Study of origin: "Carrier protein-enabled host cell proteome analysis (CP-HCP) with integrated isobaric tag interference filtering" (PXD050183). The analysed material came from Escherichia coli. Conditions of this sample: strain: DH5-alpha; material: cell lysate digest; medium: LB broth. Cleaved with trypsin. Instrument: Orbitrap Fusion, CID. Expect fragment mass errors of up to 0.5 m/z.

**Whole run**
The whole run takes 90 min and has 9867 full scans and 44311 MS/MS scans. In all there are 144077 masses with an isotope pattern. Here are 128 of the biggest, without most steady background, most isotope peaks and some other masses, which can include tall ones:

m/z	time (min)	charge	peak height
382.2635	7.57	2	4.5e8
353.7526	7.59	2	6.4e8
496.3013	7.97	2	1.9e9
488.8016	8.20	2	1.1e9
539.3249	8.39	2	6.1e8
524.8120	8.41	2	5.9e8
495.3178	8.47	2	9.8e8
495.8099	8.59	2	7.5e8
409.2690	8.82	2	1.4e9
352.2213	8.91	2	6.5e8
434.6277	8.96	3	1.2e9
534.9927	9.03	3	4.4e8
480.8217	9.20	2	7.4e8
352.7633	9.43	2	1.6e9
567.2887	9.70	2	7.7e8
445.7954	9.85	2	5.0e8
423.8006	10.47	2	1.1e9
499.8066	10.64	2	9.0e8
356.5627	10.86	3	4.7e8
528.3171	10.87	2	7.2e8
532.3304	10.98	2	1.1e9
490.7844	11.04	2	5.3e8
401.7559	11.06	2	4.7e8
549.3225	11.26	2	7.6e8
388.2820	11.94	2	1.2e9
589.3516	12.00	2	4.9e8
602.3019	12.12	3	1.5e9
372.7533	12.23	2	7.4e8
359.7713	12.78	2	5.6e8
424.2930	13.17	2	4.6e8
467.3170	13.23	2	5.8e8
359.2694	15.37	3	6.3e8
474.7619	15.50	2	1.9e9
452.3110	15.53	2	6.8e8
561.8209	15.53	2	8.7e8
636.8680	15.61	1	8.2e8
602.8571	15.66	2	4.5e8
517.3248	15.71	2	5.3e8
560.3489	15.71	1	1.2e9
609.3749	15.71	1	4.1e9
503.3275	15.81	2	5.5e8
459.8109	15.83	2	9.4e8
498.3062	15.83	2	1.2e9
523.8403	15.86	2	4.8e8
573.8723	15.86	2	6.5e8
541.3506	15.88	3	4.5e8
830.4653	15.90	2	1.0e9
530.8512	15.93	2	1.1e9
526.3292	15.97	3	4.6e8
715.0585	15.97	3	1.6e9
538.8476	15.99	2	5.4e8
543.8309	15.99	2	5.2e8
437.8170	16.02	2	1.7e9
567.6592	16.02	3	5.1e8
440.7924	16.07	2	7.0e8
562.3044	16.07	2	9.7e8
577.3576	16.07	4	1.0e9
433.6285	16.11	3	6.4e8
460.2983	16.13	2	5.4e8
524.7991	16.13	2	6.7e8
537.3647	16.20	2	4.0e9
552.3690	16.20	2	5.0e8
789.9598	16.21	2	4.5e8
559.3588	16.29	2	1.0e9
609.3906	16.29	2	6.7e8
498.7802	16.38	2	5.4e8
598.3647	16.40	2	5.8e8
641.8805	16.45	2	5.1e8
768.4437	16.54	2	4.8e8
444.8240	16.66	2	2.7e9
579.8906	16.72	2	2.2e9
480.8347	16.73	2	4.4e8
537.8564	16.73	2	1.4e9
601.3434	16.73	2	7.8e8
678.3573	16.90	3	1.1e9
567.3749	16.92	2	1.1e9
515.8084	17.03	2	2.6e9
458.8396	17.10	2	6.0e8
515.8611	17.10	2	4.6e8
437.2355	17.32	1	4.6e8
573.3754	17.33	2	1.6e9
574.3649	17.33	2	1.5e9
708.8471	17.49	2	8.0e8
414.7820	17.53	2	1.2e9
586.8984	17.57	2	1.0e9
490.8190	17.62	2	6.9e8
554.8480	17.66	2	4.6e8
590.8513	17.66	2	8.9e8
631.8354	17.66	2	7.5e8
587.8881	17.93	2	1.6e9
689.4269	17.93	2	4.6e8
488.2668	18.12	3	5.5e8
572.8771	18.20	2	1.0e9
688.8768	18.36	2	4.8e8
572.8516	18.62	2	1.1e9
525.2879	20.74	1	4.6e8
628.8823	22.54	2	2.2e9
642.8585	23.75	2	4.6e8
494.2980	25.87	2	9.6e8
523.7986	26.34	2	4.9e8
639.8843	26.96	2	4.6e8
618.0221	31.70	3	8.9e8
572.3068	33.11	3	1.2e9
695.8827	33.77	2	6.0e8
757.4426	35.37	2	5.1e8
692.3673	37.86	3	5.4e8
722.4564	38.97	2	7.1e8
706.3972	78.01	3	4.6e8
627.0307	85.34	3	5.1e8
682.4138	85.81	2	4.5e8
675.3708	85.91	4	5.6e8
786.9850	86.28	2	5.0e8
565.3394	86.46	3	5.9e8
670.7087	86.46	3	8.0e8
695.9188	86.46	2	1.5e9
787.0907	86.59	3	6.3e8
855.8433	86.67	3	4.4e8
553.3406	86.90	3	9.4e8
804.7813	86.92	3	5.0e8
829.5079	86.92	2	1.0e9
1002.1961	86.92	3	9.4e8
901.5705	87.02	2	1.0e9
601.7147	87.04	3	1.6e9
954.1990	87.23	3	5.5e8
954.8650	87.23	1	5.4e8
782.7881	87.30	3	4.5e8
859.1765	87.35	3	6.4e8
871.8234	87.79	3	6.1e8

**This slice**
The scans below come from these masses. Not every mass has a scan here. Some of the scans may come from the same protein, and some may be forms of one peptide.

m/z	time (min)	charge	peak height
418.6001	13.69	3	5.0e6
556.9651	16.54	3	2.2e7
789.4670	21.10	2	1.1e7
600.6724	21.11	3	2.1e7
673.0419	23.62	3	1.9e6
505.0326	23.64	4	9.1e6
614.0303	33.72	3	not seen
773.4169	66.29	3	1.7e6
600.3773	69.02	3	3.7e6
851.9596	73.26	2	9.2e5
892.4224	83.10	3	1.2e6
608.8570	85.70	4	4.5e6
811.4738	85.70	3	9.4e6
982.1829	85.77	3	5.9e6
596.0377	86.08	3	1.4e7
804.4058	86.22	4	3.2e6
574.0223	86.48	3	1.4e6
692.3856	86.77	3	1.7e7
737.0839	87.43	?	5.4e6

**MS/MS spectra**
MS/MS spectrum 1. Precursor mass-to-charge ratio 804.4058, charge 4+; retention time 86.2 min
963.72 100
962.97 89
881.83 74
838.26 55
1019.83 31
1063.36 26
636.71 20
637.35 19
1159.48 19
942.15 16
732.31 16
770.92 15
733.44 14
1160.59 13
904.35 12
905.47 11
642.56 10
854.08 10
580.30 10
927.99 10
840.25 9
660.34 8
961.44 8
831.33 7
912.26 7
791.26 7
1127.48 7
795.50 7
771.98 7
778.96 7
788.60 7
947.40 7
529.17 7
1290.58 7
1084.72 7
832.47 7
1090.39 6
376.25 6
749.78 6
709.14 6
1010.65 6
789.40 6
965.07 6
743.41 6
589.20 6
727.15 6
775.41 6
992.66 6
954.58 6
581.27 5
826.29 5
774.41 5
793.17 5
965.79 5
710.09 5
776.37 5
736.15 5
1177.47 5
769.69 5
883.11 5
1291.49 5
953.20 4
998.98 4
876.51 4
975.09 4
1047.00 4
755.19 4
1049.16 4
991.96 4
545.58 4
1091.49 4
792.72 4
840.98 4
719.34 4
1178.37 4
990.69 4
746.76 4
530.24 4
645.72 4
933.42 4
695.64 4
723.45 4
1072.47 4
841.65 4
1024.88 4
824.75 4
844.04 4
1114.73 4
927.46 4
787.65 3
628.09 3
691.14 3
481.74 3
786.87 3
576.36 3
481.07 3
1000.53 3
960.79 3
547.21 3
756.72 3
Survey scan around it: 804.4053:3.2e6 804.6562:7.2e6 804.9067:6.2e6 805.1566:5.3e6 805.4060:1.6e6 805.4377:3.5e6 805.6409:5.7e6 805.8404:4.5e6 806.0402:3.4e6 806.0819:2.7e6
Proposed peptide: (tmt)-EGIMDEGESLYSPANIMLMHHVTAALR
Reliability: 98%
Other candidates: n/a
Source protein: Protein translocase subunit SecA (secA, P10408)
Interpreted peaks: y15 2+ (838.26), y16 2+ (881.83), y17 2+ (962.97), y17 3+ (642.56), y18 2+ (1019.83), y19 2+ (1063.36), b4 (660.34), b5 (775.41), b7 (961.44), b9 (1177.47), b10 (1290.58), b9-H2O (1159.48), b6 or y8 (904.35), b9-H2O iso1 (1160.59), b9 iso1 (1178.37), b10 iso1 (1291.49)

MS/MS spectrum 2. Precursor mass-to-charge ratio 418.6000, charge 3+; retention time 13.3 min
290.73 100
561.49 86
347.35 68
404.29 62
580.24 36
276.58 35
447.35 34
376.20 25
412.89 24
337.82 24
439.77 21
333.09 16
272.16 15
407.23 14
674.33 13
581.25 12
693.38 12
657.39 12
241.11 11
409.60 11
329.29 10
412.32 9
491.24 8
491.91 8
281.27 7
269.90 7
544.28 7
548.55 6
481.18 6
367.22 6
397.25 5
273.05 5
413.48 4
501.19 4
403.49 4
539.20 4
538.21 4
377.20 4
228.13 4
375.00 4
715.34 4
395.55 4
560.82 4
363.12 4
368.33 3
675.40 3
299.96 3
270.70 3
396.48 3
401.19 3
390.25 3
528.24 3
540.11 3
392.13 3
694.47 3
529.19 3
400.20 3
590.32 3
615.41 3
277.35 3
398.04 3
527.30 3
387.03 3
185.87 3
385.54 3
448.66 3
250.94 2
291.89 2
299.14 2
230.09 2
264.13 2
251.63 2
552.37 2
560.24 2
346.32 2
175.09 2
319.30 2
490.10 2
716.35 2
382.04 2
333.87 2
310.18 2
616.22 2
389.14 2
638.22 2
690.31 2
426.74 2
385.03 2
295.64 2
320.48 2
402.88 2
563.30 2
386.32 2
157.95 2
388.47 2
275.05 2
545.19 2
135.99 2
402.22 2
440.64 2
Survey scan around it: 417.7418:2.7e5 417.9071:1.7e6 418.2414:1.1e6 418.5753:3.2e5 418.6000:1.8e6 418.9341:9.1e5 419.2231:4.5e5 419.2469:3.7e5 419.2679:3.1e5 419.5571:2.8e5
Proposed peptide: (tmt)-HNVLNAK(tmt)
Reliability: 99%
Other candidates: n/a
Source protein: Protein translocase subunit SecA (secA, P10408)
Interpreted peaks: y1 (376.20), y2 (447.35), y3 (561.49), y4 (674.33), y4 2+ (337.82), b1 (367.22), b2 (481.18), b2 2+ (241.11), b3 (580.24), b3 2+ (290.73), b4 (693.38), b4 2+ (347.35), b5 2+ (404.29), b6 2+ (439.77), y4-NH3 (657.39), parent-H2O 3+ (412.89), y1 iso1 (377.20), b3 iso1 (581.25), b4 iso1 (694.47)

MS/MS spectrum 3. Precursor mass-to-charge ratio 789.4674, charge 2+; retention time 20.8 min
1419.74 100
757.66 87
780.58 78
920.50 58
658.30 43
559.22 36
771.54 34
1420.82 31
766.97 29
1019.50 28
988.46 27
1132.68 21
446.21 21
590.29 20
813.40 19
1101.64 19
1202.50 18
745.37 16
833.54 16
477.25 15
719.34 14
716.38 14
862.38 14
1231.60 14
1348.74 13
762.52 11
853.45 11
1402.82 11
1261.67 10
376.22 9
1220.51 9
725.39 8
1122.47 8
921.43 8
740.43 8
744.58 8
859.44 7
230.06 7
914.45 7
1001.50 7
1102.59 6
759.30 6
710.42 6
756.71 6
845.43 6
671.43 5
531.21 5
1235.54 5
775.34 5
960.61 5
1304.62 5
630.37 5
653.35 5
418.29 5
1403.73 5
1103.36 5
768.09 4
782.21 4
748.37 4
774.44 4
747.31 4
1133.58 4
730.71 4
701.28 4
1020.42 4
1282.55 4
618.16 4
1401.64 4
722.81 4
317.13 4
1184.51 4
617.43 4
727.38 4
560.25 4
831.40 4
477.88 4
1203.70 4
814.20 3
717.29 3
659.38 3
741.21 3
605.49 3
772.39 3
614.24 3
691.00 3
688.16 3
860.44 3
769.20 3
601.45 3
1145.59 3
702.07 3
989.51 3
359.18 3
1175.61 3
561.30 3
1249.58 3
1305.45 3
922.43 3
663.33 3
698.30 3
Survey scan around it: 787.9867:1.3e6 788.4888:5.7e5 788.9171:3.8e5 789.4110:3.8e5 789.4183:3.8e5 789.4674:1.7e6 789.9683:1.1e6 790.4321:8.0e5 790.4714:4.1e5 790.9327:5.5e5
Proposed peptide: (tmt)-SELVSNELTK(tmt)
Reliability: 99%
Other candidates: n/a
Source protein: Protein translocase subunit SecA (secA, P10408)
Interpreted peaks: y1 (376.22), y2 (477.25), y3 (590.29), y4 (719.34), y5 (833.54), y6 (920.50), y7 (1019.50), y8 (1132.68), y9 (1261.67), b1 (317.13), b2 (446.21), b3 (559.22), b4 (658.30), b5 (745.37), b6 (859.44), b7 (988.46), b8 (1101.64), b9 (1202.50), y1-NH3 (359.18), y7-H2O (1001.50), b5-H2O (727.38), b9-H2O (1184.51), a3 (531.21), a4 (630.37), a6 (831.40), parent-H2O 2+ (780.58), b3 iso1 (560.25), b4 iso1 (659.38), b6 iso1 (860.44), y6 iso1 (921.43), b7 iso1 (989.51), y7 iso1 (1020.42), b8 iso1 (1102.59), y8 iso1 (1133.58)

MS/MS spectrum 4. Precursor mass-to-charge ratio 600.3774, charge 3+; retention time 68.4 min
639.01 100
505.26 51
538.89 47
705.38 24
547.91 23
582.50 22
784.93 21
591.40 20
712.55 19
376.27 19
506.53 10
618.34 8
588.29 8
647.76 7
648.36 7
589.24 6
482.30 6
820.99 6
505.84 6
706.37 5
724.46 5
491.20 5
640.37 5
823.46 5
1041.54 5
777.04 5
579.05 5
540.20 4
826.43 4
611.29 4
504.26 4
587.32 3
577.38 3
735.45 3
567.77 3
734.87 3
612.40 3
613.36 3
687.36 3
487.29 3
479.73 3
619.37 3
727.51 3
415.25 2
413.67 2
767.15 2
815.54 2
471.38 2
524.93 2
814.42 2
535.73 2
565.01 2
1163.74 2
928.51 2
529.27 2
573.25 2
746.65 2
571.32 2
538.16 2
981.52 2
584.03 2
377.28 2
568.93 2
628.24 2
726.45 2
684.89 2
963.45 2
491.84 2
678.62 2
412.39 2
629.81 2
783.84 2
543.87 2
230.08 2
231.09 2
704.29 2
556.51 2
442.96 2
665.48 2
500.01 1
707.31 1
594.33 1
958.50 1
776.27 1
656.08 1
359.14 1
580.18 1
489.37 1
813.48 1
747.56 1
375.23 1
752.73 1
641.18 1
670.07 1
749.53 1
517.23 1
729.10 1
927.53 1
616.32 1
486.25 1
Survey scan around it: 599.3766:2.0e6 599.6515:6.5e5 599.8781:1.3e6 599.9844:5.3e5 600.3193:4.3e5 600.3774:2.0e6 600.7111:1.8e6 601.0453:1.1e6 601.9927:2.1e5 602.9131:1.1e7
Proposed peptide: (tmt)-GQPVLVGTISIEK(tmt)
Reliability: 99%
Other candidates: n/a
Source protein: Protein translocase subunit SecA (secA, P10408)
Interpreted peaks: y1 (376.27), y2 (505.26), y3 (618.34), y4 (705.38), b2 (415.25), b4 (611.29), b5 (724.46), b6 (823.46), b8 2+ (491.20), b9 2+ (547.91), b10 2+ (591.40), b12 2+ (712.55), y2-H2O (487.29), y4-H2O (687.36), b8-H2O 2+ (482.30), b10-H2O 2+ (582.50), b11-H2O 2+ (639.01), y1 iso1 (377.28), y3 iso1 (619.37)

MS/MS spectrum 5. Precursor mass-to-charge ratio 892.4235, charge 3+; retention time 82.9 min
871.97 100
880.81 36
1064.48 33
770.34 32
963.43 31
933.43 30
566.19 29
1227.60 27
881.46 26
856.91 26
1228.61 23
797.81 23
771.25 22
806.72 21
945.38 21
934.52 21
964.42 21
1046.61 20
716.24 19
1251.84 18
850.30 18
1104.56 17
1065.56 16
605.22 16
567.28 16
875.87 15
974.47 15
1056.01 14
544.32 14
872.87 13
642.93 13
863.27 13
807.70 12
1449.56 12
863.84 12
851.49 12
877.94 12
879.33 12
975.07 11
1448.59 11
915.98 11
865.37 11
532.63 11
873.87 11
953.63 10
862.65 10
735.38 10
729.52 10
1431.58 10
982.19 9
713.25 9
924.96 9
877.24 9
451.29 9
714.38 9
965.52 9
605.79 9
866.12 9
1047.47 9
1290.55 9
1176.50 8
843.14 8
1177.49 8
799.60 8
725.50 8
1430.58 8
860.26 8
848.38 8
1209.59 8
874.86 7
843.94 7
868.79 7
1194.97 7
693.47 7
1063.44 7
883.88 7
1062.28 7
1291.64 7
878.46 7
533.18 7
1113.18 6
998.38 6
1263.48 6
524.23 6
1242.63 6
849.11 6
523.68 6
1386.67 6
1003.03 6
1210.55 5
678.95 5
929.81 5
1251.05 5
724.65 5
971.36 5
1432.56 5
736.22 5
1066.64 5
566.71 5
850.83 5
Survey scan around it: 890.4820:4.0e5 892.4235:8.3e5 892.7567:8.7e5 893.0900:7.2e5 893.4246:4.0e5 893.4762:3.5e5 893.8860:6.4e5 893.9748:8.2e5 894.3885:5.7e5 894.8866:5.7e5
Proposed peptide: (tmt)-EAYAADITYGTNNEYGFDYLR
Reliability: 99%
Other candidates: n/a
Source protein: Protein translocase subunit SecA (secA, P10408)
Interpreted peaks: y3 (451.29), y4 (566.19), y5 (713.25), y6 (770.34), y7 (933.43), y9 (1176.50), y10 (1290.55), y12 (1448.59), y14 2+ (856.91), b5 (735.38), b6 (850.30), b7 (963.43), b8 (1064.48), b9 (1227.60), b10 2+ (642.93), b11 2+ (693.47), b14 2+ (871.97), b15 2+ (953.63), b18 2+ (1113.18), b20 2+ (1251.05), y12-H2O (1430.58), y12-NH3 (1431.58), b9-H2O (1209.59), b5 iso1 (736.22), y7 iso1 (934.52), b7 iso1 (964.42), b8 iso1 (1065.56), b9-H2O iso1 (1210.55), b9 iso1 (1228.61), y10 iso1 (1291.64), y12-NH3 iso1 (1432.56), y12 iso1 (1449.56)

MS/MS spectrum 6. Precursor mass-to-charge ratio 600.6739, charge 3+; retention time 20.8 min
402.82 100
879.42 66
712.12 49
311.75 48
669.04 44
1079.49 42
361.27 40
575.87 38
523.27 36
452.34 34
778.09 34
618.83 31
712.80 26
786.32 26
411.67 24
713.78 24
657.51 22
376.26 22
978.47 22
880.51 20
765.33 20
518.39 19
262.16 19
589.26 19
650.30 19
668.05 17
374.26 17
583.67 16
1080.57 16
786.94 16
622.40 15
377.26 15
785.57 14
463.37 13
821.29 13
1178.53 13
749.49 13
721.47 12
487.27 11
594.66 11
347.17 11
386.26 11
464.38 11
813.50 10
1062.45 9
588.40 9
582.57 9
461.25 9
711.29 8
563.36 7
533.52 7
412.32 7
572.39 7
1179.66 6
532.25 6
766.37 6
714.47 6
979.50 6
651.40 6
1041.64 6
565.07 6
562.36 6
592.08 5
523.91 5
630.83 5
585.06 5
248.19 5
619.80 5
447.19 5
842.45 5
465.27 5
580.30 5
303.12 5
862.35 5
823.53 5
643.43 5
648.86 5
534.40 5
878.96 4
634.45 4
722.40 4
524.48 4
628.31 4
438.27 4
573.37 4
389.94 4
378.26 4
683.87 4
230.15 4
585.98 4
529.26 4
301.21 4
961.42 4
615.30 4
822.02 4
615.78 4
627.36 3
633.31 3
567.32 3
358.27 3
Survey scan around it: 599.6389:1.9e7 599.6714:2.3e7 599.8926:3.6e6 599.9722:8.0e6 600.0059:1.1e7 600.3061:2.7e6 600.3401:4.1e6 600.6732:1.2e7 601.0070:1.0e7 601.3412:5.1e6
Proposed peptide: (tmt)-GVHVVTVNDYLAQR
Reliability: 99%
Other candidates: n/a
Source protein: Protein translocase subunit SecA (secA, P10408)
Interpreted peaks: y2 (303.12), y3 (374.26), y4 (487.27), y5 (650.30), y6 (765.33), y7 (879.42), y8 (978.47), y9 (1079.49), y10 (1178.53), b2 (386.26), b3 (523.27), b3 2+ (262.16), b4 (622.40), b4 2+ (311.75), b5 (721.47), b5 2+ (361.27), b6 2+ (411.67), b7 2+ (461.25), b8 2+ (518.39), b9 2+ (575.87), b10 2+ (657.51), b12 2+ (749.49), b13 2+ (813.50), y5-NH3 (633.31), y9-NH3 (1062.45), b7-H2O 2+ (452.34), a2 (358.27), parent-H2O 3+ (594.66), y5 iso1 (651.40), b5 iso1 (722.40), y6 iso1 (766.37), y7 iso1 (880.51), y8 iso1 (979.50), y9 iso1 (1080.57), y10 iso1 (1179.66)

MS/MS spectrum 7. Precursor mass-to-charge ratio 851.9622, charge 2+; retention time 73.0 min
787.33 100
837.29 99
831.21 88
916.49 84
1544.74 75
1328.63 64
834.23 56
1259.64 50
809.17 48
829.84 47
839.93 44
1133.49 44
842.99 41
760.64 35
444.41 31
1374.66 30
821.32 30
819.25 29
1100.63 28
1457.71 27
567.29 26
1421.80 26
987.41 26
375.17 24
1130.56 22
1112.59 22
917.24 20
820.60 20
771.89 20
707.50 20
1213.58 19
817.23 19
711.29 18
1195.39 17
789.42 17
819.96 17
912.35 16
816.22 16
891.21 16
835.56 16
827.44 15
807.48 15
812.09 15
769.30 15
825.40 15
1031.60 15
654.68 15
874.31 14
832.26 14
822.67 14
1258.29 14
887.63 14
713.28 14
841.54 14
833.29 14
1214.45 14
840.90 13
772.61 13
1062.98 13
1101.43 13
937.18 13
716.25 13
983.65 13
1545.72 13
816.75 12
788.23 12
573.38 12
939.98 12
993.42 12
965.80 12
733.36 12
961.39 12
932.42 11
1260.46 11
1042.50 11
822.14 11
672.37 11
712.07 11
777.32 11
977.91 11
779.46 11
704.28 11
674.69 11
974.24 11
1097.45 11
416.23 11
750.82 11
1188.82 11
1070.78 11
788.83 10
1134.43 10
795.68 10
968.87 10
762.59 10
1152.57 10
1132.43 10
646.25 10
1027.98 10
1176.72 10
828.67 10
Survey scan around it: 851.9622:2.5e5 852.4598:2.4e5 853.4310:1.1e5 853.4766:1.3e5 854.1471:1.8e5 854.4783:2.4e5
Proposed peptide: (tmt)-VDEVDSILIDEAR
Reliability: 99%
Other candidates: n/a
Source protein: Protein translocase subunit SecA (secA, P10408)
Interpreted peaks: y3 (375.17), y6 (716.25), y8 (916.49), y9 (1031.60), y10 (1130.56), y11 (1259.64), y12 (1374.66), b2 (444.41), b3 (573.38), b4 (672.37), b5 (787.33), b7 (987.41), b8 (1100.63), b9 (1213.58), b10 (1328.63), b11 (1457.71), y10-H2O (1112.59), b5-H2O (769.30), a2 (416.23), parent-H2O 2+ (842.99), b5 iso1 (788.23), b8 iso1 (1101.43), b9 iso1 (1214.45), y11 iso1 (1260.46)

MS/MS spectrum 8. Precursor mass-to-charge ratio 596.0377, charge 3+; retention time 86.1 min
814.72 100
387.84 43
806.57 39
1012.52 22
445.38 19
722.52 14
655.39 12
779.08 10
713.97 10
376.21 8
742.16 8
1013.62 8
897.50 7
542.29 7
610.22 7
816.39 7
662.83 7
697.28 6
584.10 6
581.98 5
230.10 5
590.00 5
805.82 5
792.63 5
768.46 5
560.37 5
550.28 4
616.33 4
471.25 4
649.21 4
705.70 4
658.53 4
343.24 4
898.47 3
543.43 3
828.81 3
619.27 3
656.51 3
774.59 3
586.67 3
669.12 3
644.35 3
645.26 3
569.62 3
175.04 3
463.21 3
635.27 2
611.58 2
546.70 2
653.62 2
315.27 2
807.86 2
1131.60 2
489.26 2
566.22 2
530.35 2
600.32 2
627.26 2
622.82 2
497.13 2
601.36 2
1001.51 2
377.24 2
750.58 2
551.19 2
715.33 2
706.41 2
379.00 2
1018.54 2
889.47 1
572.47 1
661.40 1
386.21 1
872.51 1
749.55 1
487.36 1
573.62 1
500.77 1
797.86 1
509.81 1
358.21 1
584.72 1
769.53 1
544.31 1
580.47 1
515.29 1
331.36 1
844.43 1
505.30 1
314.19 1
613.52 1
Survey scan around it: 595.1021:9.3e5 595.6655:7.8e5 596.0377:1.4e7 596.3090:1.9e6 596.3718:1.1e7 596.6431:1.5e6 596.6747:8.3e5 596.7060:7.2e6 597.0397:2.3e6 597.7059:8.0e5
Proposed peptide: (tmt)-IQAIIEDIK(tmt)ER
Reliability: 99%
Other candidates: n/a
Source protein: Protein translocase subunit SecA (secA, P10408)
Interpreted peaks: y1 (175.04), y4 (774.59), y4 2+ (387.84), y5 2+ (445.38), y6 (1018.54), y7 (1131.60), y7 2+ (566.22), y9 2+ (658.53), y10 2+ (722.52), b1 (343.24), b2 (471.25), b3 (542.29), b4 (655.39), b5 (768.46), b6 (897.50), b7 (1012.52), b9 2+ (742.16), b10 2+ (806.57), y3-NH3 (644.35), a1 (315.27), b5-H2O 2+ or b5-NH3 2+ (376.21), b3 iso1 (543.43), b4 iso1 (656.51), b5 iso1 (769.53), b6 iso1 (898.47), b7 iso1 (1013.62)

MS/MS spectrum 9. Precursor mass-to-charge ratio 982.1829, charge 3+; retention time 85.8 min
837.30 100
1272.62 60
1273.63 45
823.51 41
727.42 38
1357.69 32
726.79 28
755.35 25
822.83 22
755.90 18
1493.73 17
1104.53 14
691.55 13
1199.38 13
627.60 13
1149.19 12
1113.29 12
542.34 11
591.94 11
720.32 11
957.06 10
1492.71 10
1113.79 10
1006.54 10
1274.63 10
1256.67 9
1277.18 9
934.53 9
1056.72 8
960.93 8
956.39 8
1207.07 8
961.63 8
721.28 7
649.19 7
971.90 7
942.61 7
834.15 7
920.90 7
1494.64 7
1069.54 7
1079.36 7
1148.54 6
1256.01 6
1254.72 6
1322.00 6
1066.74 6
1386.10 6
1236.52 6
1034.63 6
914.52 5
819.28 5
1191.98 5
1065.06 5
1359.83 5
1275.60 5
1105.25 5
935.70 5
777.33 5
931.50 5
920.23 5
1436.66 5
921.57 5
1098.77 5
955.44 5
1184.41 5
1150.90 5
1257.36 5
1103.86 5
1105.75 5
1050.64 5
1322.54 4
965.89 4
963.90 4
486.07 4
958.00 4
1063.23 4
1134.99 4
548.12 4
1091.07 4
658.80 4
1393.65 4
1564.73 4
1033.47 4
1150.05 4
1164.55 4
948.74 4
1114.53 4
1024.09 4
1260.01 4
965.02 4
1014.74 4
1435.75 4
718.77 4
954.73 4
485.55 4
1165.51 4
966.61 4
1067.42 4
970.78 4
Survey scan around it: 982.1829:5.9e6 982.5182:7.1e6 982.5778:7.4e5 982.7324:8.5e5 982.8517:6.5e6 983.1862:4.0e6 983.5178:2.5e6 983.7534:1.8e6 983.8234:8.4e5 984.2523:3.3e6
Proposed peptide: (tmt)-FHANEAAIVAQAGYPAAVTIATNMAGR
Reliability: 99%
Other candidates: n/a
Source protein: Protein translocase subunit SecA (secA, P10408)
Interpreted peaks: y5 (548.12), y6 (649.19), y7 (720.32), y9 (934.53), y10 (1033.47), y11 (1104.53), y13 (1272.62), y15 (1492.71), y19 2+ (931.50), b8 2+ (542.34), b9 2+ (591.94), b10 2+ (627.60), b11 2+ (691.55), b12 2+ (726.79), b13 2+ (755.35), b14 2+ (837.30), b17 2+ (956.39), b19 2+ (1056.72), b20 2+ (1113.29), b22 2+ (1199.38), b25 2+ (1357.69), y25-H2O 2+ (1207.07), b9-H2O (1164.55), y9 iso1 (935.70), y13 iso1 (1273.63)

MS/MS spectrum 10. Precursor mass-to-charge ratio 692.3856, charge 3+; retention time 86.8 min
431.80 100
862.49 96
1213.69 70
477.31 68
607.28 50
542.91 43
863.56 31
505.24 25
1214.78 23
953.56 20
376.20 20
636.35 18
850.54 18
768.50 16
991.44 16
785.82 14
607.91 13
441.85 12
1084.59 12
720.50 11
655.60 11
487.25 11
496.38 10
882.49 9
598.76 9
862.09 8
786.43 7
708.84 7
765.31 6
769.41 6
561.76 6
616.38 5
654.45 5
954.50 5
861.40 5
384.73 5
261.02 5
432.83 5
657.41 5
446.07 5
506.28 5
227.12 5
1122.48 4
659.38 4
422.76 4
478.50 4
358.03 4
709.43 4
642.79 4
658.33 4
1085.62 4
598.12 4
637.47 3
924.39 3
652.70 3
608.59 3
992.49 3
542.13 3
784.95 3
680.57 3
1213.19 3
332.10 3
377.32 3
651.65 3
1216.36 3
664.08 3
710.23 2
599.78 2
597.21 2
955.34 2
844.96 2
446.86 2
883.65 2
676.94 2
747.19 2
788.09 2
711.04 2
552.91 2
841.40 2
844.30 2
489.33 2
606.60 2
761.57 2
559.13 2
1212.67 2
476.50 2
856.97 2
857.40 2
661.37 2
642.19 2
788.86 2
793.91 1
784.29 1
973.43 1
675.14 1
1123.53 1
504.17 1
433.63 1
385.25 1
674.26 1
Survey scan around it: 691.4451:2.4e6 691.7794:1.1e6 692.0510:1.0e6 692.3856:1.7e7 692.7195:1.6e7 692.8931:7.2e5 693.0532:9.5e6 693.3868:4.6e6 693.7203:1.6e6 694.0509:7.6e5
Proposed peptide: (tmt)-VVNIINAMEPEMEK(tmt)
Reliability: 99%
Other candidates: n/a
Source protein: Protein translocase subunit SecA (secA, P10408)
Interpreted peaks: y1 (376.20), y2 (505.24), y3 (636.35), y4 (765.31), y5 (862.49), y5 2+ (431.80), y6 (991.44), y6 2+ (496.38), y7 (1122.48), y7 2+ (561.76), y8 2+ (597.21), y9 2+ (654.45), b5 (768.50), b6 (882.49), b6 2+ (441.85), b7 (953.56), b7 2+ (477.31), b8 (1084.59), b8 2+ (542.91), b9 (1213.69), b9 2+ (607.28), b11 2+ (720.50), b12 2+ (785.82), b13 2+ (850.54), y2-H2O (487.25), b9-H2O 2+ or b9-NH3 2+ (598.76), y1 iso1 (377.32), y2 iso1 (506.28), b5 iso1 (769.41), y5 iso1 (863.56), b6 iso1 (883.65), b7 iso1 (954.50), y6 iso1 (992.49), b8 iso1 (1085.62), y7 iso1 (1123.53), b9 iso1 (1214.78)

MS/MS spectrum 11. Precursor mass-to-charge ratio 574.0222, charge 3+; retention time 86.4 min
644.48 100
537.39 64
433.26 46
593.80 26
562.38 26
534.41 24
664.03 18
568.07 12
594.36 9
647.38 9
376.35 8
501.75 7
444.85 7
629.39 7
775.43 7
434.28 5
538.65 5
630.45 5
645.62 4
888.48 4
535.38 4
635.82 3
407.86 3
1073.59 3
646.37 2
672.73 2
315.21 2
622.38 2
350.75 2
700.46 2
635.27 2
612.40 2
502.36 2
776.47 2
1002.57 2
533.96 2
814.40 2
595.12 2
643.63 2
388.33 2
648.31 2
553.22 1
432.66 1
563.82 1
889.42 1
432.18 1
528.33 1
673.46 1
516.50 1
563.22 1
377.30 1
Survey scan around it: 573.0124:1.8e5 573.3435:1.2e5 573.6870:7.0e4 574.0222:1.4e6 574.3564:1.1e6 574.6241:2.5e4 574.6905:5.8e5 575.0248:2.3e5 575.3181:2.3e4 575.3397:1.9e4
Proposed peptide: (tmt)-TLPAYLNALTGK(tmt)
Reliability: 99%
Other candidates: n/a
Source protein: Protein translocase subunit SecA (secA, P10408)
Interpreted peaks: y1 (376.35), y2 (433.26), y3 (534.41), y4 (647.38), b5 (775.43), b6 (888.48), b6 2+ (444.85), b7 (1002.57), b7 2+ (501.75), b8 (1073.59), b8 2+ (537.39), b9 2+ (593.80), b10 2+ (644.48), y4-H2O (629.39), y5-H2O (700.46), y6-H2O 2+ (407.86), b11-H2O 2+ (664.03), parent-H2O 3+ (568.07), y1 iso1 (377.30), y2 iso1 (434.28), y3 iso1 (535.38), y4 iso1 (648.31), b5 iso1 (776.47), b6 iso1 (889.42)

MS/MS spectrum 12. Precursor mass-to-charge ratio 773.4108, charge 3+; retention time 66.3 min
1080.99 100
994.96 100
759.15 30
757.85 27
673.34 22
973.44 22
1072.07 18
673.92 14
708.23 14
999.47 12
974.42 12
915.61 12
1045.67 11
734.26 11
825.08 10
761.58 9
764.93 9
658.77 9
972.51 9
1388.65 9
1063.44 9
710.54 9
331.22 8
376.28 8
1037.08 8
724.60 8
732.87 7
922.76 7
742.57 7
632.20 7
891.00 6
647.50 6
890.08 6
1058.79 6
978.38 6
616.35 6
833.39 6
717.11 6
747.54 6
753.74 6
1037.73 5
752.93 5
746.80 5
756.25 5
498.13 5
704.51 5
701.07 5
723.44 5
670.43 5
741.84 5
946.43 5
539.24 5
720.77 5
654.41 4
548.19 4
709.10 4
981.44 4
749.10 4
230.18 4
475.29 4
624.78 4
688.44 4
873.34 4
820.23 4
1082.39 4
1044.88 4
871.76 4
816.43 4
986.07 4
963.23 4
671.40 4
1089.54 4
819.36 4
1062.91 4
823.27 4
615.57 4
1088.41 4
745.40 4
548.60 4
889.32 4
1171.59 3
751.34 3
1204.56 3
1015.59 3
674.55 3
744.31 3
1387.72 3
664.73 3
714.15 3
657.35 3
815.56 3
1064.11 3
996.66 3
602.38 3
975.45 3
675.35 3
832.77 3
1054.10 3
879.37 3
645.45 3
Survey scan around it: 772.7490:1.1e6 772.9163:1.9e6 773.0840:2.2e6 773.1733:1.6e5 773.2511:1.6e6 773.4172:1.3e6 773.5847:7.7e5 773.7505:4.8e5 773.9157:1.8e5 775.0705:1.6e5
Proposed peptide: (tmt)-TPLIISGPAEDSSEMYK(tmt) plus a sodium ion in place of a proton (+21.982 Da), site not determined
Reliability: 90%
Other candidates: n/a
Source protein: Protein translocase subunit SecA (secA, P10408)
Interpreted peaks: y1 (376.28), y2 (539.24), y3 (670.43), y6 (973.44), y10 2+ (704.51), y11 2+ (732.87), y16 2+ (994.96), b1 (331.22), b4 (654.41), b11 2+ (673.34), b14 2+ (825.08), y6 iso1 (974.42)

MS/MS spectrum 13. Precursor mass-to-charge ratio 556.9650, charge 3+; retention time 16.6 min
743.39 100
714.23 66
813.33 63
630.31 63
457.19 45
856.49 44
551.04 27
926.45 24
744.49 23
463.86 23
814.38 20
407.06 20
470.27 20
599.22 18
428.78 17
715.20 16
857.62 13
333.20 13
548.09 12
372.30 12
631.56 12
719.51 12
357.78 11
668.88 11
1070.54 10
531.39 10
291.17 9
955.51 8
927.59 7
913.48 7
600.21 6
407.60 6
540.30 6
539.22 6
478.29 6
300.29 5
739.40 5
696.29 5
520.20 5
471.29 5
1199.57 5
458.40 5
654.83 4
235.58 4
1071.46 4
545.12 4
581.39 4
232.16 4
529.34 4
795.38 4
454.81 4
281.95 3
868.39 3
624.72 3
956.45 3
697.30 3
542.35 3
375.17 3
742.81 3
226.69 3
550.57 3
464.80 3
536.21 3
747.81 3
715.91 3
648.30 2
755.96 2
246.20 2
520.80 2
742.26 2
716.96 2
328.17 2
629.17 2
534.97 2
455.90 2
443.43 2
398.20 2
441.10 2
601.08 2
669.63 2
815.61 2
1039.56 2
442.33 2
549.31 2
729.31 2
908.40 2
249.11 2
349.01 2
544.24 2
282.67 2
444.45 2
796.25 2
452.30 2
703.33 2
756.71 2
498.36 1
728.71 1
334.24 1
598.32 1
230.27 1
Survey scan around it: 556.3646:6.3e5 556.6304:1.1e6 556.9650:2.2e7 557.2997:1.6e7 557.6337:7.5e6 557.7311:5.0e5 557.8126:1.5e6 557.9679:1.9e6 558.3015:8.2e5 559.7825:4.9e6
Proposed peptide: (tmt)-DGEVIIVDEHTGR
Reliability: 99%
Other candidates: n/a
Source protein: Protein translocase subunit SecA (secA, P10408)
Interpreted peaks: y2 (232.16), y3 (333.20), y4 (470.27), y4 2+ (235.58), y5 (599.22), y6 (714.23), y6 2+ (357.78), y7 (813.33), y7 2+ (407.06), y8 (926.45), y8 2+ (463.86), y9 (1039.56), b3 (531.39), b4 (630.31), b5 (743.39), b5 2+ (372.30), b6 (856.49), b6 2+ (428.78), b7 (955.51), b7 2+ (478.29), b8 (1070.54), b9 (1199.57), b10 2+ (668.88), b11 2+ (719.51), y6-H2O (696.29), y7-H2O (795.38), parent-H2O 3+ (551.04), y4 iso1 (471.29), y6 iso1 (715.20), b5 iso1 (744.49), y7-H2O iso1 (796.25), y7 iso1 (814.38), b6 iso1 (857.62), y8 iso1 (927.59), b7 iso1 (956.45), b8 iso1 (1071.46)

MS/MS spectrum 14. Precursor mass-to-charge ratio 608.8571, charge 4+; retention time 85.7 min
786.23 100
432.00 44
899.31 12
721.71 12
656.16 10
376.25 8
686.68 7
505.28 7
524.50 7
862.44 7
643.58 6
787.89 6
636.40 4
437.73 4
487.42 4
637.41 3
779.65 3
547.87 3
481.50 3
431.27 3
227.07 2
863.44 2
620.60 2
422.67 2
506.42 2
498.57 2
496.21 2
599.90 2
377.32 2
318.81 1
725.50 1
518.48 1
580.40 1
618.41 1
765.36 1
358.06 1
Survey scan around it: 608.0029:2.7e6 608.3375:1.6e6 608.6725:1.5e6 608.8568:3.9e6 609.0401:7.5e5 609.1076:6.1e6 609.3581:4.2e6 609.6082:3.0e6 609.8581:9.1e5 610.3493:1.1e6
Relative to scan 10, this peptide measures about 357.26 Da heavier. The peaks in common include scan 10's y1, y2, y3, y5 and y5 2+. Moved by the same mass, divided by the ion's charge: scan 10's b6 2+ to 620.60 (b7 2+ here), b7 2+ to 656.16 (b8 2+ here), b8 2+ to 721.71 (b9 2+ here), b9 2+ to 786.23 (b10 2+ here), b11 2+ to 899.31 (b12 2+ here).
Proposed peptide: (tmt)-K(tmt)VVNIINAMEPEMEK(tmt)
Reliability: 99%
Other candidates: n/a
Source protein: Protein translocase subunit SecA (secA, P10408)
Interpreted peaks: y1 (376.25), y2 (505.28), y3 (636.40), y5 (862.44), y5 2+ (432.00), b7 2+ (620.60), b8 2+ (656.16), b9 2+ (721.71), b10 2+ (786.23), b12 2+ (899.31), y1 iso1 (377.32), y2 iso1 (506.42), y5 iso1 (863.44)

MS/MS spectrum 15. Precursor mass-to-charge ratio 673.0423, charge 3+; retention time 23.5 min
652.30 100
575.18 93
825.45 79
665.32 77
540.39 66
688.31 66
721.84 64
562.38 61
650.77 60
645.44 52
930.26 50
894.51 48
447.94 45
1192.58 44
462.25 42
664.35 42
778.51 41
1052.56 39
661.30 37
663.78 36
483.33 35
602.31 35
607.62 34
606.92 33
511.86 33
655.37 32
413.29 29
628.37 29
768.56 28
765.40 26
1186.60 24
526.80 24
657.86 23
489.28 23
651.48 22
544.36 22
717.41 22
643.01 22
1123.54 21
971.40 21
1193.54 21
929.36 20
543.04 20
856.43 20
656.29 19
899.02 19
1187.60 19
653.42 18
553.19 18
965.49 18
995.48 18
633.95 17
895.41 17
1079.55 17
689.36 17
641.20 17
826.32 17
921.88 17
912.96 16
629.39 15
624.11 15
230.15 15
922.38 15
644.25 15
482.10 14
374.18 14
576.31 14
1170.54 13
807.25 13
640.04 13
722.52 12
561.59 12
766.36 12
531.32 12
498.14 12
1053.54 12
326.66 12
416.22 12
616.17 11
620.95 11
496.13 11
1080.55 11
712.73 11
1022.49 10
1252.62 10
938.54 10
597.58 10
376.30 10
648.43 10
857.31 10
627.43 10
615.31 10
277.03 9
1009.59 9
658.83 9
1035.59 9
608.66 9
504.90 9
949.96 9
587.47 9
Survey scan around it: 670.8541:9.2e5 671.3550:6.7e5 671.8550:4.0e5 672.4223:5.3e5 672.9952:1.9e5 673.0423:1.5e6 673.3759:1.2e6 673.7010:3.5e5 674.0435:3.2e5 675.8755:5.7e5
Proposed peptide: (tmt)-HDAVLEAGGLHIIGTER
Reliability: 99%
Other candidates: n/a
Source protein: Protein translocase subunit SecA (secA, P10408)
Interpreted peaks: y4 (462.25), y5 (575.18), y6 (688.31), y7 (825.45), y7 2+ (413.29), y8 (938.54), y9 (995.48), y10 (1052.56), y10 2+ (526.80), y11 (1123.54), y11 2+ (562.38), y12 (1252.62), y15 2+ (768.56), b3 (553.19), b4 (652.30), b5 (765.40), b6 (894.51), b6 2+ (447.94), b7 (965.49), b7 2+ (483.33), b8 (1022.49), b8 2+ (511.86), b9 (1079.55), b9 2+ (540.39), b10 (1192.58), b11 2+ (665.32), b12 2+ (721.84), b13 2+ (778.51), b16 2+ (921.88), y5 iso1 (576.31), b4 iso1 (653.42), y6 iso1 (689.36), b5 iso1 (766.36), y7 iso1 (826.32), b6 iso1 (895.41), y10 iso1 (1053.54), b9 iso1 (1080.55), b10 iso1 (1193.54)

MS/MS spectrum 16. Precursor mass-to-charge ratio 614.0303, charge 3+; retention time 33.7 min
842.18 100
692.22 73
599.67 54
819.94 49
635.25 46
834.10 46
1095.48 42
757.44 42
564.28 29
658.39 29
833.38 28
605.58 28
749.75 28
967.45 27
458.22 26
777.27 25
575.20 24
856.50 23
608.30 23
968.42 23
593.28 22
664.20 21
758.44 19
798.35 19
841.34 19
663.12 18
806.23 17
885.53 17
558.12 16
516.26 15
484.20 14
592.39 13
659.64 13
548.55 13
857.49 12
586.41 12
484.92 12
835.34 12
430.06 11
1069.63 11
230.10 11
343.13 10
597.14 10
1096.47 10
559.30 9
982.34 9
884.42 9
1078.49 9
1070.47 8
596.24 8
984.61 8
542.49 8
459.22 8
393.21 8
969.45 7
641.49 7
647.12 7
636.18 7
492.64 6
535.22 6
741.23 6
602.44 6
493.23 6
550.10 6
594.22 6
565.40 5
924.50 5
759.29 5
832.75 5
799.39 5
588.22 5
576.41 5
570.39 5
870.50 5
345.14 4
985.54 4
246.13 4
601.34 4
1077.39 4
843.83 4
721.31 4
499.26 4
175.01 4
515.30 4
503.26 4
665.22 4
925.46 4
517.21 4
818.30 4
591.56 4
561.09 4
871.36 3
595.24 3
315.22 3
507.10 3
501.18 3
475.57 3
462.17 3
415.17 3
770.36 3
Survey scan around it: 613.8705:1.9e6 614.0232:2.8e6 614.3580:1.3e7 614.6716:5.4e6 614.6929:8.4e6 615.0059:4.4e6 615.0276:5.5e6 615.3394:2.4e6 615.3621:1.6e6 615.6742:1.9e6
Proposed peptide: (tmt)-LDTVVVPTNRPMIR
Reliability: 99%
Other candidates: n/a
Source protein: Protein translocase subunit SecA (secA, P10408)
Interpreted peaks: y1 (175.01), y4 (516.26), y8 (984.61), y9 2+ (542.49), y12 2+ (692.22), y13 2+ (749.75), b1 (343.13), b2 (458.22), b4 (658.39), b5 (757.44), b6 (856.50), b10 2+ (663.12), b12 2+ (777.27), b13 2+ (833.38), y4-NH3 (499.26), a1 (315.22), parent-H2O 3+ (608.30), b2 iso1 (459.22), y4 iso1 (517.21), b5 iso1 (758.44), b6 iso1 (857.49), y8 iso1 (985.54)

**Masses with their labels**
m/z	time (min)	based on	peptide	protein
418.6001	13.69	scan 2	(tmt)-HNVLNAK(tmt)	secA
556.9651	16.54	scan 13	(tmt)-DGEVIIVDEHTGR	secA
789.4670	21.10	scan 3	(tmt)-SELVSNELTK(tmt)	secA
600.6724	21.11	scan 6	(tmt)-GVHVVTVNDYLAQR	secA
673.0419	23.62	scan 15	(tmt)-HDAVLEAGGLHIIGTER	secA
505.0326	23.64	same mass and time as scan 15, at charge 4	(tmt)-HDAVLEAGGLHIIGTER	secA
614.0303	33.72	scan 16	(tmt)-LDTVVVPTNRPMIR	secA
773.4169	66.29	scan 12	(tmt)-TPLIISGPAEDSSEMYK(tmt) + a sodium ion in place of a proton (+21.982 Da) (site open)	secA
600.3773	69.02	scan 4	(tmt)-GQPVLVGTISIEK(tmt)	secA
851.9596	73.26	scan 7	(tmt)-VDEVDSILIDEAR	secA
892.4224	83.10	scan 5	(tmt)-EAYAADITYGTNNEYGFDYLR	secA
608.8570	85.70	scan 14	(tmt)-K(tmt)VVNIINAMEPEMEK(tmt)	secA
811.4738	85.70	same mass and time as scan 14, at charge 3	(tmt)-K(tmt)VVNIINAMEPEMEK(tmt)	secA
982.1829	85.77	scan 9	(tmt)-FHANEAAIVAQAGYPAAVTIATNMAGR	secA
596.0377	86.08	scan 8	(tmt)-IQAIIEDIK(tmt)ER	secA
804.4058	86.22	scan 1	(tmt)-EGIMDEGESLYSPANIMLMHHVTAALR	secA
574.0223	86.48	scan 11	(tmt)-TLPAYLNALTGK(tmt)	secA
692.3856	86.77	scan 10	(tmt)-VVNIINAMEPEMEK(tmt)	secA
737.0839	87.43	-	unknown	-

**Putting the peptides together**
- Scans 1, 2, 3, 4, 5, 6, 7, 8, 9, 10, 11, 12, 13, 14, 15 and 16: 16 peptides of Protein translocase subunit SecA (secA, P10408). These scans cover residues 23-37, 113-138, 168-188, 208-237, 289-315, 330-342, 407-420, 435-445, 449-471, 476-509 and 545-561 of its 901 residues.